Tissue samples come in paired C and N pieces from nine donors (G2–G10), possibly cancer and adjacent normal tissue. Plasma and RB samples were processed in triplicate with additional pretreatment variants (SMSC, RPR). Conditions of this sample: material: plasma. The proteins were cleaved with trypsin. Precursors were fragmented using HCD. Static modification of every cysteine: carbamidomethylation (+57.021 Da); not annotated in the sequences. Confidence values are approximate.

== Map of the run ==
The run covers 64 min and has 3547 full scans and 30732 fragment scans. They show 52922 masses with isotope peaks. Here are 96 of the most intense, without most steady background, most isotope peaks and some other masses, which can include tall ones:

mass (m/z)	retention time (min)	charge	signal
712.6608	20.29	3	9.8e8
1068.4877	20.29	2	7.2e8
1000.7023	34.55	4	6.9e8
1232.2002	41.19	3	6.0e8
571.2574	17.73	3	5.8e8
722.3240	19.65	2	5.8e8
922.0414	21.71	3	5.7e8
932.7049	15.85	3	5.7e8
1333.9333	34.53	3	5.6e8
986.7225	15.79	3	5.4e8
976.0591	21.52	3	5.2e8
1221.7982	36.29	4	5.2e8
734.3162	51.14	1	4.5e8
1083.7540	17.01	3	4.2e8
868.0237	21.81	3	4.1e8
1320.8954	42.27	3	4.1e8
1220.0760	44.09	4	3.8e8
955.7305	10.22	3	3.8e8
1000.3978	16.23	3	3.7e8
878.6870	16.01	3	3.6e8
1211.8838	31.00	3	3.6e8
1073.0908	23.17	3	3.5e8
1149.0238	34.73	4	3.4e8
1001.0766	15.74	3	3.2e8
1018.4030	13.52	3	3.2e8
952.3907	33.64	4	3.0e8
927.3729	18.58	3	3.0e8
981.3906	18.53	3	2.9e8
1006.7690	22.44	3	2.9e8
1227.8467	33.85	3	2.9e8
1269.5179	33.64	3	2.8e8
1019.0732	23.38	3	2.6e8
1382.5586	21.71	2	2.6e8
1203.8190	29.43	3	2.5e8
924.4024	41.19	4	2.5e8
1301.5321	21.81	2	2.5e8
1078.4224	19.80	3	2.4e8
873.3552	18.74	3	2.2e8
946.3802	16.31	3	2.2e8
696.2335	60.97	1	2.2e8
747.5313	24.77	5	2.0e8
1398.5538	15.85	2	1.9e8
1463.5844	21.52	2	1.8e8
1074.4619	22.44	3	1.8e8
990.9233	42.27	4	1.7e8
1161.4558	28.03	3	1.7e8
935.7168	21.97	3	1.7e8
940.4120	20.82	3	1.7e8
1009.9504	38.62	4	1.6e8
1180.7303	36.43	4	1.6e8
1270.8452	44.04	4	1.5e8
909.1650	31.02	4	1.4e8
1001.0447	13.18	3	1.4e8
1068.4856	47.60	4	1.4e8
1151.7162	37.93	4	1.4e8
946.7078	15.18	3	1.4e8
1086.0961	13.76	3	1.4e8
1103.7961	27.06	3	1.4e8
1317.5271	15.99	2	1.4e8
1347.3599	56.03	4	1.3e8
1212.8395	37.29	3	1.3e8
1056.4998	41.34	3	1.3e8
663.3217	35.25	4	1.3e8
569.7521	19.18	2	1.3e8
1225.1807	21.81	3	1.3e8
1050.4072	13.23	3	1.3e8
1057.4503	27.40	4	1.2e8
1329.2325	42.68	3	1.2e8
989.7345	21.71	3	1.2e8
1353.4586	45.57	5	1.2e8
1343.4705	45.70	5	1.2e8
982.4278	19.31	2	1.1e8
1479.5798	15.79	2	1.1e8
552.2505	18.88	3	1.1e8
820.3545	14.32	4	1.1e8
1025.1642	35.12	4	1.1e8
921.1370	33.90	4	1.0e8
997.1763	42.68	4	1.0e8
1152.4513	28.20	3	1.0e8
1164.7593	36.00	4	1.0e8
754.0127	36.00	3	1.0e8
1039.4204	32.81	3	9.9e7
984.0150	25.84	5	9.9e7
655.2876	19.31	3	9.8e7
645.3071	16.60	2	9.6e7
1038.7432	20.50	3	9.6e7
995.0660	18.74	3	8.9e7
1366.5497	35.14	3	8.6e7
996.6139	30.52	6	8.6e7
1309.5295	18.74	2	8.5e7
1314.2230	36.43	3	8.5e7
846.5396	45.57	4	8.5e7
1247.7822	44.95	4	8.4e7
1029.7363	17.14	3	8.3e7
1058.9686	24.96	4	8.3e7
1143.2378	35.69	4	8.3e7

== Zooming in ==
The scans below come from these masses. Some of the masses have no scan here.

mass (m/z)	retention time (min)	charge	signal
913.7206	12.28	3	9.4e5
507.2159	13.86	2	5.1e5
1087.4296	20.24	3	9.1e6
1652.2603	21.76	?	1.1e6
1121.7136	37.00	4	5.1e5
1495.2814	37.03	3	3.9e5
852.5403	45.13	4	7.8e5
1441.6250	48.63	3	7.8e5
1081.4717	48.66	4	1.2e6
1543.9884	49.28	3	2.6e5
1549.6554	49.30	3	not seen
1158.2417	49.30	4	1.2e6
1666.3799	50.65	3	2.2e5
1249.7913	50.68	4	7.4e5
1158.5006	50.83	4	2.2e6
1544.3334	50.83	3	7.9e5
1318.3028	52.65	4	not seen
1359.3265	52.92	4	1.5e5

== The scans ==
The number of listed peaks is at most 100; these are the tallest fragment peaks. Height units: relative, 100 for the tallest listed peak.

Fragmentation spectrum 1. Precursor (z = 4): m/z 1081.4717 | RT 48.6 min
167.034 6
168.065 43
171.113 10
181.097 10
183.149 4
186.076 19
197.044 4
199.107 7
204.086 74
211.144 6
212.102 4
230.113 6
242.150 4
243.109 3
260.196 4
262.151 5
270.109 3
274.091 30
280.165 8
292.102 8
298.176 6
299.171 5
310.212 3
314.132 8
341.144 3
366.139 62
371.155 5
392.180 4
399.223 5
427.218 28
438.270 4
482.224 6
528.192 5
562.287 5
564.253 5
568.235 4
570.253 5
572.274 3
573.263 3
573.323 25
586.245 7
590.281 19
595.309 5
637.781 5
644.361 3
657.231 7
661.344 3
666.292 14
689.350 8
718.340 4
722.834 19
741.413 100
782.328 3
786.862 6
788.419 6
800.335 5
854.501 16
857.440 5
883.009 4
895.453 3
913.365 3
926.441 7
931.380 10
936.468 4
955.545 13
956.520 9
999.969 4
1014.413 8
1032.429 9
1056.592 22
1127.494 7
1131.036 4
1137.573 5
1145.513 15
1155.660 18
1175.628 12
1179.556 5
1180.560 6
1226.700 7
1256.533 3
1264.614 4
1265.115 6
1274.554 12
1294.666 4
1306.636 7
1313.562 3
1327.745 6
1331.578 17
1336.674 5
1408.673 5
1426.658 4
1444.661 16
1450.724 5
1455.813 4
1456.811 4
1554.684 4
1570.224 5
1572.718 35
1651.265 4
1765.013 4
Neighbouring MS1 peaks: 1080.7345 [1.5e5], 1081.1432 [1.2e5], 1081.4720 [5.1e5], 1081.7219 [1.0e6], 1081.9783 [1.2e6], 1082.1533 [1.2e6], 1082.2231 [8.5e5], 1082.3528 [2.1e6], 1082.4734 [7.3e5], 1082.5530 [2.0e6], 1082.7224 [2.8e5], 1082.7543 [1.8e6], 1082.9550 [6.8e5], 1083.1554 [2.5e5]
Likeliest peptide: MLN[Glycan:HexNAc4Hex5NeuAc1]TSSLLEQLNEQFNWVSR [0.90]
Peak assignments:
168.065,oxonium HexNAc-2H2O
186.076,oxonium HexNAc-H2O
204.086,oxonium HexNAc
262.151,y(2)+
274.091,oxonium NeuAc-H2O
292.102,oxonium NeuAc
366.139,oxonium HexHexNAc
528.192,oxonium Hex2HexNAc
590.281,y(9)++
657.231,oxonium HexHexNAcNeuAc
661.344,y(5)+
936.468,y(7)+
1179.556,y(9)+
1180.560,y(9)+ isotope
1306.636,Y1++
1570.224,Y4++
1651.265,Y5++

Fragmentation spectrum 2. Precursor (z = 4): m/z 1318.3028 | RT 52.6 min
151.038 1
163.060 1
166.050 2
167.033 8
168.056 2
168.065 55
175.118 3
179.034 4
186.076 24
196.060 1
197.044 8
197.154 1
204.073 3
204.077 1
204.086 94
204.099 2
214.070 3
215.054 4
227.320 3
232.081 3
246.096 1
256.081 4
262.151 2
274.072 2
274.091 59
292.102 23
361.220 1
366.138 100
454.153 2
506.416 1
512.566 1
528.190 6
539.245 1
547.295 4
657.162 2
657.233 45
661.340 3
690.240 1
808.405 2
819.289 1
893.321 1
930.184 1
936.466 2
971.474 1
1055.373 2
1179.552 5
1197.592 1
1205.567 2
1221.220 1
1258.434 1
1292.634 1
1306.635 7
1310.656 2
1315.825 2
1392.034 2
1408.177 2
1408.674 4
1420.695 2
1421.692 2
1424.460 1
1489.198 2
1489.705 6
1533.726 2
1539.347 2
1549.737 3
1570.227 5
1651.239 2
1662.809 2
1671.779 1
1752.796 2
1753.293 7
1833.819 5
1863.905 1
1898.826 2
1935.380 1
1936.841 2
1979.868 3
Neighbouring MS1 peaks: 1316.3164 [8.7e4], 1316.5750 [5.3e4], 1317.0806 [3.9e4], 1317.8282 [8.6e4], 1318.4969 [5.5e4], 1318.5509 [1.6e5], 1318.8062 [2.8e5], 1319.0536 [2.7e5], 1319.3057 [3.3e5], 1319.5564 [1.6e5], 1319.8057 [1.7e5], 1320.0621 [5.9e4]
Likeliest peptide: MLN[Glycan:HexNAc5Hex6NeuAc3]TSSLLEQLNEQFNWVSR [0.90]
Peak assignments:
168.065,oxonium HexNAc-2H2O
175.118,y(1)+
186.076,oxonium HexNAc-H2O
204.086,oxonium HexNAc
262.151,y(2)+
274.091,oxonium NeuAc-H2O
292.102,oxonium NeuAc
361.220,y(3)+
366.138,oxonium HexHexNAc
528.190,oxonium Hex2HexNAc
547.295,y(4)+
657.233,oxonium HexHexNAcNeuAc
661.340,y(5)+
808.405,y(6)+
936.466,y(7)+
971.474,b(9)-H2O+
1179.552,y(9)+
1292.634,y(10)+
1306.635,Y1++
1408.177,Y2++
1408.674,Y2++ isotope
1420.695,y(11)+
1421.692,y(11)+ isotope
1489.198,Y3++
1489.705,Y3++ isotope
1549.737,y(12)+
1570.227,Y4++
1651.239,Y5++
1662.809,y(13)+

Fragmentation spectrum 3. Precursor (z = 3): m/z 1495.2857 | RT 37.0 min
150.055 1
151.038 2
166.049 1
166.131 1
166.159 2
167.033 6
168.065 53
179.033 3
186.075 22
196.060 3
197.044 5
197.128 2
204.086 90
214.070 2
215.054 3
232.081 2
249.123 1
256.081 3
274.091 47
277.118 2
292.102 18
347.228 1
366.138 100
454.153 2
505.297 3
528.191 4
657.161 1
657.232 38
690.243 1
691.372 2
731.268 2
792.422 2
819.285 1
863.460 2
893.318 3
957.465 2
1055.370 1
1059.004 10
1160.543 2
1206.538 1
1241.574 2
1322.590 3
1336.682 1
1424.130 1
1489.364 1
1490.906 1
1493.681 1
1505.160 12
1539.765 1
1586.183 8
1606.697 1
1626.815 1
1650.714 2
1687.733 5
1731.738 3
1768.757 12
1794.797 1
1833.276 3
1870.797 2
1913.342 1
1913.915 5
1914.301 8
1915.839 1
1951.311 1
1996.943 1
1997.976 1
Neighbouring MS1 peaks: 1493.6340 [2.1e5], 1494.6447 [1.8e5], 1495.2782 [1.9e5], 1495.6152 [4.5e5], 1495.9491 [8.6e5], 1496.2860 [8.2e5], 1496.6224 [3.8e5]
Likeliest peptide: FEVDSPVYN[Glycan:HexNAc5Hex6NeuAc2]ATWSASLK [0.90]
Peak assignments:
168.065,oxonium HexNAc-2H2O
186.075,oxonium HexNAc-H2O
197.128,internal-PV
204.086,oxonium HexNAc
249.123,a(2)+
274.091,oxonium NeuAc-H2O
277.118,b(2)+
292.102,oxonium NeuAc
347.228,y(3)+
366.138,oxonium HexHexNAc
505.297,y(5)+
528.191,oxonium Hex2HexNAc
657.232,oxonium HexHexNAcNeuAc
691.372,y(6)+
792.422,y(7)+
863.460,y(8)+
957.465,Y0++
1059.004,Y1++
1160.543,Y2++
1206.538,b(11)-NH3+
1241.574,Y3++
1322.590,Y4++
1336.682,y(12)+
1913.915,Y0+

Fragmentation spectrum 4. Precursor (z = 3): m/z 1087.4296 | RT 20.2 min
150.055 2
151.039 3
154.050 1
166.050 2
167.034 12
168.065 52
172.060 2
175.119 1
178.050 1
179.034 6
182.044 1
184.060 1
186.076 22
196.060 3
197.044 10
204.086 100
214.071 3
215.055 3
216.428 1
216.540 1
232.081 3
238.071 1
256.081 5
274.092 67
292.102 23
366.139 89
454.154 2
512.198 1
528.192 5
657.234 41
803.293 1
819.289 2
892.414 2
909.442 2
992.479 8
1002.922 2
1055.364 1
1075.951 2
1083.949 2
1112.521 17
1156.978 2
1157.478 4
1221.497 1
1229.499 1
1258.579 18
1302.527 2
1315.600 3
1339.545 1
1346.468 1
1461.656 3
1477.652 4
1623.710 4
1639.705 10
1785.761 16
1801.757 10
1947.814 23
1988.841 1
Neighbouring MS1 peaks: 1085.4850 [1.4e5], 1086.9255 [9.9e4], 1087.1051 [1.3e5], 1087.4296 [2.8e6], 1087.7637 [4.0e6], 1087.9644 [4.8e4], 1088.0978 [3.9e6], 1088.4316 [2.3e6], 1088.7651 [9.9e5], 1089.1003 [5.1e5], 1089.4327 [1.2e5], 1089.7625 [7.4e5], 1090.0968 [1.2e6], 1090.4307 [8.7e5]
Likeliest peptide: unknown

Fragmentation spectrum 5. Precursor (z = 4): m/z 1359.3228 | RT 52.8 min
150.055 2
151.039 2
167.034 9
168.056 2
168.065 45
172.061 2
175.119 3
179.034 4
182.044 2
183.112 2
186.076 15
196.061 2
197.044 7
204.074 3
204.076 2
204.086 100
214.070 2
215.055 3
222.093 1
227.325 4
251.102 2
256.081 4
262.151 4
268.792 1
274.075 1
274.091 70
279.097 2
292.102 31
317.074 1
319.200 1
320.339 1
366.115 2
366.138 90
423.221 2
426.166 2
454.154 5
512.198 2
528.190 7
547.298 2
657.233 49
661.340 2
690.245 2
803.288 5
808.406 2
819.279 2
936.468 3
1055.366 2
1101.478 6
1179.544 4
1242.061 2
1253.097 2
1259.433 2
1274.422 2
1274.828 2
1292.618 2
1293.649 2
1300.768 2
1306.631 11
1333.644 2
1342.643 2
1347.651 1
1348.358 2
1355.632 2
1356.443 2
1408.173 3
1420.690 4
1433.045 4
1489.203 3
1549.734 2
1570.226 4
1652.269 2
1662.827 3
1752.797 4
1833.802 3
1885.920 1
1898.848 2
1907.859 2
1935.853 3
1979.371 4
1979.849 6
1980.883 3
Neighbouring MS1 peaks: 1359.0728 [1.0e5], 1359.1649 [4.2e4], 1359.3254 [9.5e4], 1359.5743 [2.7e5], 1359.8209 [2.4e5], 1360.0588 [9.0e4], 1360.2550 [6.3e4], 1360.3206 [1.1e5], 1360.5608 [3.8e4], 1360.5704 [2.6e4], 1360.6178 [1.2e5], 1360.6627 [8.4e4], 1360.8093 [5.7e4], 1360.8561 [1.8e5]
Likeliest peptide: MLNTSSLLEQLNEQFNWVSR plus an N-glycan near 3024 Da; its composition is open, taking the precursor as the M+1 isotope peak [0.90]
Peak assignments:
168.065,oxonium HexNAc-2H2O
175.119,y(1)+
186.076,oxonium HexNAc-H2O
204.086,oxonium HexNAc
262.151,y(2)+
274.091,oxonium NeuAc-H2O
292.102,oxonium NeuAc
366.138,oxonium HexHexNAc
512.198,oxonium HexHexNAcFuc
528.190,oxonium Hex2HexNAc
547.298,y(4)+
657.233,oxonium HexHexNAcNeuAc
661.340,y(5)+
808.406,y(6)+
936.468,y(7)+
1179.544,y(9)+
1292.618,y(10)+
1306.631,Y1++
1408.173,Y2++
1420.690,y(11)+
1489.203,Y3++
1549.734,y(12)+
1570.226,Y4++
1662.827,y(13)+

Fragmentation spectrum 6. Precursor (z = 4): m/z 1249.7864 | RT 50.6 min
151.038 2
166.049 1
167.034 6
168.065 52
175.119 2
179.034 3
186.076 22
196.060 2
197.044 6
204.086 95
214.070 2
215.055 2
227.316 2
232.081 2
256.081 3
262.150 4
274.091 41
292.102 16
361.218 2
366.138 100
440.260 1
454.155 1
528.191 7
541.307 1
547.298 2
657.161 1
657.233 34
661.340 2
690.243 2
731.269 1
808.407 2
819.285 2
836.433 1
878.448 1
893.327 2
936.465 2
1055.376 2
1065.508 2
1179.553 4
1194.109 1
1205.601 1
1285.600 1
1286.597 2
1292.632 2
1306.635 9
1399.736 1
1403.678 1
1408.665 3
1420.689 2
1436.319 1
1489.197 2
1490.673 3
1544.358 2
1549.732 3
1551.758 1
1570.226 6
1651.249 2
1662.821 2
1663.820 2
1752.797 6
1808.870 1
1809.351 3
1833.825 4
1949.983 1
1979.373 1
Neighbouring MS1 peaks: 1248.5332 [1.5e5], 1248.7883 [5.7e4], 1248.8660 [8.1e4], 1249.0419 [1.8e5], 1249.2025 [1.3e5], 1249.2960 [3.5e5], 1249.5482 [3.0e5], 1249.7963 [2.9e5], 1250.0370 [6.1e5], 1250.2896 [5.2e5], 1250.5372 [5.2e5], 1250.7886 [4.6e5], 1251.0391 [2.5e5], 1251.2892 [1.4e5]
Likeliest peptide: no peptide assigned

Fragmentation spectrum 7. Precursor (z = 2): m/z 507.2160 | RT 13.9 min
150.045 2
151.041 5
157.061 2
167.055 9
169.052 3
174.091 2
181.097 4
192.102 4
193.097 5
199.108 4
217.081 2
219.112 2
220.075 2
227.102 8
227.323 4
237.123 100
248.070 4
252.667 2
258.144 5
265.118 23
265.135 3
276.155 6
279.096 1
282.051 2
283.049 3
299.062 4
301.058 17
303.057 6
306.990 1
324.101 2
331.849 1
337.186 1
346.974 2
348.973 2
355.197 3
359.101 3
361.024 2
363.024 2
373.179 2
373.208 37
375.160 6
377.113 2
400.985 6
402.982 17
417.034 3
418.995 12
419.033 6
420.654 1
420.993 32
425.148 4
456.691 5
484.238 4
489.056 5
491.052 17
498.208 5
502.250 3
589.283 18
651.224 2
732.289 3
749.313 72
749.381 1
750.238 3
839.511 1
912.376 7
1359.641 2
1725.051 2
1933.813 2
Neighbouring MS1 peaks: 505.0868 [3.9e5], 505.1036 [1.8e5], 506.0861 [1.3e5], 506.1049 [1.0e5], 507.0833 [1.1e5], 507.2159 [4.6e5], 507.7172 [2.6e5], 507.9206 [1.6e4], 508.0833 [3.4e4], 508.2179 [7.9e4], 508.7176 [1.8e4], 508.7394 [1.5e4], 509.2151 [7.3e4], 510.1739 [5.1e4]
Likeliest peptide: TYCSEPEK [0.99]
Peak assignments:
199.108,internal-EP-CO
217.081,internal-SE
220.075,internal-CS-CO
227.102,internal-EP
237.123,a(2)+
248.070,internal-CS
258.144,y(2)-H2O+
265.118,b(2)+
276.155,y(2)+
324.101,internal-YC
355.197,y(3)-H2O+
359.101,internal-CSE-H2O
373.208,y(3)+
375.160,y(6)++
377.113,internal-CSE
425.148,b(3)+
456.691,y(7)++
484.238,y(4)-H2O+
498.208,parent-H2O++
502.250,y(4)+
589.283,y(5)+
732.289,y(6)-NH3+
749.313,y(6)+
912.376,y(7)+

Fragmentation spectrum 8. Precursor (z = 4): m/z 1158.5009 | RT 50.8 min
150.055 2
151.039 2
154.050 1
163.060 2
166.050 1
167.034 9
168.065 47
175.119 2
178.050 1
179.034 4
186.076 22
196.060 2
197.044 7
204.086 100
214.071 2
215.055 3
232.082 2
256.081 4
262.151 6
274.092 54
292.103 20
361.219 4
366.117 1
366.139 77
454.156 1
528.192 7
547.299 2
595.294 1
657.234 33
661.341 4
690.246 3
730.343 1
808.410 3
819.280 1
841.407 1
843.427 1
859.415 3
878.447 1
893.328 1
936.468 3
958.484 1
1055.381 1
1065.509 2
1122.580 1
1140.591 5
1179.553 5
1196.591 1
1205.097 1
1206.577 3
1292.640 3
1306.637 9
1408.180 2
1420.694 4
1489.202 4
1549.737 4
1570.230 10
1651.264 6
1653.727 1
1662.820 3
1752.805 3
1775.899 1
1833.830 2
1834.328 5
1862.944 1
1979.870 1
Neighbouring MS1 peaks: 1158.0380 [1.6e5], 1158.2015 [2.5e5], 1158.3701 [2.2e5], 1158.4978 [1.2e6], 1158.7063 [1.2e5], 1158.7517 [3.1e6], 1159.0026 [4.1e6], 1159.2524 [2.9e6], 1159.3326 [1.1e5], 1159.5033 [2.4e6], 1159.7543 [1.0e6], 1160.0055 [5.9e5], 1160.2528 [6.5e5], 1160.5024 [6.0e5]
Likeliest peptide: MLNTSSLLEQLNEQFNWVSR, glycosylated (about 2222 Da of glycan, composition uncertain) [0.90]
Peak assignments:
168.065,oxonium HexNAc-2H2O
175.119,y(1)+
186.076,oxonium HexNAc-H2O
204.086,oxonium HexNAc
262.151,y(2)+
274.092,oxonium NeuAc-H2O
292.103,oxonium NeuAc
361.219,y(3)+
366.139,oxonium HexHexNAc
528.192,oxonium Hex2HexNAc
547.299,y(4)+
657.234,oxonium HexHexNAcNeuAc
661.341,y(5)+
730.343,b(7)-NH3+
808.410,y(6)+
843.427,b(8)-NH3+
936.468,y(7)+
1065.509,y(8)+
1179.553,y(9)+
1205.097,Y0++
1292.640,y(10)+
1306.637,Y1++
1408.180,Y2++
1420.694,y(11)+
1489.202,Y3++
1549.737,y(12)+
1570.230,Y4++
1651.264,Y5++
1662.820,y(13)+
1775.899,y(14)+
1862.944,y(15)+

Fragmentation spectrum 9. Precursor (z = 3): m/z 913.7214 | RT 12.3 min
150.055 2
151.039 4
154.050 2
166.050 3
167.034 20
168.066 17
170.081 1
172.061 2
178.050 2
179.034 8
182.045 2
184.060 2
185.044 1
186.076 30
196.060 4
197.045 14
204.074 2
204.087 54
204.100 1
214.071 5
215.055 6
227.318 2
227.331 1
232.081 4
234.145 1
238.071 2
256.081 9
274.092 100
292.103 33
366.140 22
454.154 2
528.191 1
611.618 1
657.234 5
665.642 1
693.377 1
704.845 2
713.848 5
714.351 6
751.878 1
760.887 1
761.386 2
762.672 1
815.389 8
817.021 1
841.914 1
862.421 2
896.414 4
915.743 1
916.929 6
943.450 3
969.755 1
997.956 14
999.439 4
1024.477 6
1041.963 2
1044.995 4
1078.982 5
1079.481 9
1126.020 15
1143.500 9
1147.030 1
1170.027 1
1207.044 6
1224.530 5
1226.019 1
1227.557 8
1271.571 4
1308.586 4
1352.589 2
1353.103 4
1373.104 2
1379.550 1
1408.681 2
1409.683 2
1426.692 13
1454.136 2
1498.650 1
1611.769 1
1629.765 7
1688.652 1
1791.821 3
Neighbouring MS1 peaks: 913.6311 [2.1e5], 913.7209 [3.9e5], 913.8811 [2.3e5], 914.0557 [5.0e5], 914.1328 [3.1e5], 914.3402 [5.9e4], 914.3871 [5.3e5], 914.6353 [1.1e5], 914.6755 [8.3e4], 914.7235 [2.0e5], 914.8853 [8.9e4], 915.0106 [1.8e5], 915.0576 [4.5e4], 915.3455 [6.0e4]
Likeliest peptide: no confident match

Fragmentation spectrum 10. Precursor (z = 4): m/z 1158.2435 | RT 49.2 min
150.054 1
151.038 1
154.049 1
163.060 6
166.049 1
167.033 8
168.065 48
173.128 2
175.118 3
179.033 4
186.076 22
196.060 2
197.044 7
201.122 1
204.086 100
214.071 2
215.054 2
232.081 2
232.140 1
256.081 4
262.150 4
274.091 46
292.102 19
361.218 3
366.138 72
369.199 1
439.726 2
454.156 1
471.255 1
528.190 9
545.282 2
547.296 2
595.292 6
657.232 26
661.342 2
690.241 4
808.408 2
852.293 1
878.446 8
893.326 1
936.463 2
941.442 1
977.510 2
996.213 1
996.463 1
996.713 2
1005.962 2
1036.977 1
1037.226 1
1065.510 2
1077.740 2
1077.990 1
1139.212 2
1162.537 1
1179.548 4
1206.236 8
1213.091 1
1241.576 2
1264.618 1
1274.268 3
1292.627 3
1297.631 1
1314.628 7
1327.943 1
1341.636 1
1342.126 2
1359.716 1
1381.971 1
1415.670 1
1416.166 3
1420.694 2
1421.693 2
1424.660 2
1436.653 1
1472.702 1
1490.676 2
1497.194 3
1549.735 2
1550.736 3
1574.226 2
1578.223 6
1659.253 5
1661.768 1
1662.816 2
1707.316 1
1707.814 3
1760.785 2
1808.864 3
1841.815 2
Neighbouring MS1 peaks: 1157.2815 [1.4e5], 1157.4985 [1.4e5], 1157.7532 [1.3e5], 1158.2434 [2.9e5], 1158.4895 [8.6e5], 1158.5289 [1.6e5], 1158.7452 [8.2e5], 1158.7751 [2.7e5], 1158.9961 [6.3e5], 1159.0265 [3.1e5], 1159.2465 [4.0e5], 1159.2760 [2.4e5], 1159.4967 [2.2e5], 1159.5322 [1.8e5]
Likeliest peptide: M[Oxidation]LN[Glycan:HexNAc4Hex5NeuAc2]TSSLLEQLNEQFNWVSR [0.90]
Peak assignments:
168.065,oxonium HexNAc-2H2O
173.128,internal-SL-CO
175.118,y(1)+
186.076,oxonium HexNAc-H2O
201.122,internal-SL
204.086,oxonium HexNAc
262.150,y(2)+
274.091,oxonium NeuAc-H2O
292.102,oxonium NeuAc
361.218,y(3)+
366.138,oxonium HexHexNAc
528.190,oxonium Hex2HexNAc
547.296,y(4)+
657.232,oxonium HexHexNAcNeuAc
661.342,y(5)+
808.408,y(6)+
936.463,y(7)+
1065.510,y(8)+
1179.548,y(9)+
1213.091,Y0++
1292.627,y(10)+
1314.628,Y1++
1416.166,Y2++
1420.694,y(11)+
1421.693,y(11)+ isotope
1497.194,Y3++
1549.735,y(12)+
1550.736,y(12)+ isotope
1578.223,Y4++
1659.253,Y5++
1662.816,y(13)+

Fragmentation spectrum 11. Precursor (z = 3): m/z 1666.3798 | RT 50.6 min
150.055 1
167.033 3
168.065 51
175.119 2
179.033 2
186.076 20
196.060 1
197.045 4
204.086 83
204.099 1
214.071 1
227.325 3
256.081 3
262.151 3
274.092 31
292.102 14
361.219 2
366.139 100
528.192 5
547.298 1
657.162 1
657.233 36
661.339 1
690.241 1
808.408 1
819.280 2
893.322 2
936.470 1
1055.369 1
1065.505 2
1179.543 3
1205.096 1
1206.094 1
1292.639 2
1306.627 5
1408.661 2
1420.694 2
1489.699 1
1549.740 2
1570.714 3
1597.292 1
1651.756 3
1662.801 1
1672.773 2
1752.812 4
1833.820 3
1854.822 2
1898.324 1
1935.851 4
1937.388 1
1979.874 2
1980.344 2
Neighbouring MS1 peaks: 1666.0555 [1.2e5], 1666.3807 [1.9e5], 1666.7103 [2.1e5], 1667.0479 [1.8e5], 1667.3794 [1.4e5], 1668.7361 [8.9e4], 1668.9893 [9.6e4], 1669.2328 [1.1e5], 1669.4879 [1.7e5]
Likeliest peptide: MLNTSSLLEQLNEQFNWVSR carrying about 2588 Da of N-glycan of unsettled composition [0.90]
Peak assignments:
168.065,oxonium HexNAc-2H2O
175.119,y(1)+
186.076,oxonium HexNAc-H2O
204.086,oxonium HexNAc
262.151,y(2)+
361.219,y(3)+
366.139,oxonium HexHexNAc
528.192,oxonium Hex2HexNAc
547.298,y(4)+
661.339,y(5)+
808.408,y(6)+
936.470,y(7)+
1065.505,y(8)+
1179.543,y(9)+
1205.096,Y0++
1292.639,y(10)+
1306.627,Y1++
1420.694,y(11)+
1549.740,y(12)+
1662.801,y(13)+

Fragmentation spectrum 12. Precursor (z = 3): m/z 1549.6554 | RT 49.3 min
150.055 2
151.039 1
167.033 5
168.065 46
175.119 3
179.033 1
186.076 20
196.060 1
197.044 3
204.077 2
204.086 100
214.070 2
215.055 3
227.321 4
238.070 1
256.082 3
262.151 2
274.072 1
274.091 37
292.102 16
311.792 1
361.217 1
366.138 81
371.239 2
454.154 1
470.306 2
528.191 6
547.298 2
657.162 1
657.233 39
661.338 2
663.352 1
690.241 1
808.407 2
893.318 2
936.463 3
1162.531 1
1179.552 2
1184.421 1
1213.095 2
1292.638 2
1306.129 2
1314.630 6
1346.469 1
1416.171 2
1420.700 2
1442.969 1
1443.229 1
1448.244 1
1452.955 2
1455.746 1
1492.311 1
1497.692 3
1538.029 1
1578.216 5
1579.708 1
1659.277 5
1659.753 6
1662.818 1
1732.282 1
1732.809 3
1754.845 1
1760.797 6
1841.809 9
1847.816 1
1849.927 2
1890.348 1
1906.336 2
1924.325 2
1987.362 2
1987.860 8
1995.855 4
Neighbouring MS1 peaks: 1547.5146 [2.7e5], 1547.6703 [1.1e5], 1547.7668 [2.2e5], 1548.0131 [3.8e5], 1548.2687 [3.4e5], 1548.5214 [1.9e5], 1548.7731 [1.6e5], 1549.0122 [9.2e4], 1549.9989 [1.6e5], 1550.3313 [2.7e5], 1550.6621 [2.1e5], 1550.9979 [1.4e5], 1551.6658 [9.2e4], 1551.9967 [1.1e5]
Likeliest peptide: M[Oxidation]LNTSSLLEQLNEQFNWVSR with an N-glycan of about 2222 Da, composition not settled [0.90]
Peak assignments:
168.065,oxonium HexNAc-2H2O
175.119,y(1)+
186.076,oxonium HexNAc-H2O
204.086,oxonium HexNAc
262.151,y(2)+
274.091,oxonium NeuAc-H2O
292.102,oxonium NeuAc
361.217,y(3)+
366.138,oxonium HexHexNAc
528.191,oxonium Hex2HexNAc
547.298,y(4)+
657.233,oxonium HexHexNAcNeuAc
661.338,y(5)+
808.407,y(6)+
936.463,y(7)+
1162.531,y(9)-NH3+
1179.552,y(9)+
1213.095,Y0++
1292.638,y(10)+
1314.630,Y1++
1416.171,Y2++
1420.700,y(11)+
1578.216,Y4++
1662.818,y(13)+

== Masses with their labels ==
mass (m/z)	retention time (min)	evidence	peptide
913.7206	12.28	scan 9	unassigned
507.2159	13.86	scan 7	TYCSEPEK
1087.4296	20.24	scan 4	unassigned
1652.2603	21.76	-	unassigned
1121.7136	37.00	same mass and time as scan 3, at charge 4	FEVDSPVYN[Glycan:HexNAc5Hex6NeuAc2]ATWSASLK
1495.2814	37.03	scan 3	FEVDSPVYN[Glycan:HexNAc5Hex6NeuAc2]ATWSASLK
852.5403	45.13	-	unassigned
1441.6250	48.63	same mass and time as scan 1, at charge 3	MLN[Glycan:HexNAc4Hex5NeuAc1]TSSLLEQLNEQFNWVSR
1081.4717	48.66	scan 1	MLN[Glycan:HexNAc4Hex5NeuAc1]TSSLLEQLNEQFNWVSR
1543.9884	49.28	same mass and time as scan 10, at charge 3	M[Oxidation]LN[Glycan:HexNAc4Hex5NeuAc2]TSSLLEQLNEQFNWVSR
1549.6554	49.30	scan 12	M[Oxidation]LNTSSLLEQLNEQFNWVSR with an N-glycan of about 2222 Da, composition not settled
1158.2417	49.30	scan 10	M[Oxidation]LN[Glycan:HexNAc4Hex5NeuAc2]TSSLLEQLNEQFNWVSR
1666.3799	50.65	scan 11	MLNTSSLLEQLNEQFNWVSR carrying about 2588 Da of N-glycan of unsettled composition
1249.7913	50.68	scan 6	unassigned
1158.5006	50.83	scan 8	MLNTSSLLEQLNEQFNWVSR carrying about 2222 Da of N-glycan of unsettled composition
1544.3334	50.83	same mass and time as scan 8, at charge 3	MLNTSSLLEQLNEQFNWVSR, glycosylated (about 2222 Da of glycan, composition uncertain)
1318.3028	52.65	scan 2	MLN[Glycan:HexNAc5Hex6NeuAc3]TSSLLEQLNEQFNWVSR
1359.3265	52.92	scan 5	MLNTSSLLEQLNEQFNWVSR with an N-glycan of about 3024 Da, composition not settled, taking the precursor as the M+1 isotope peak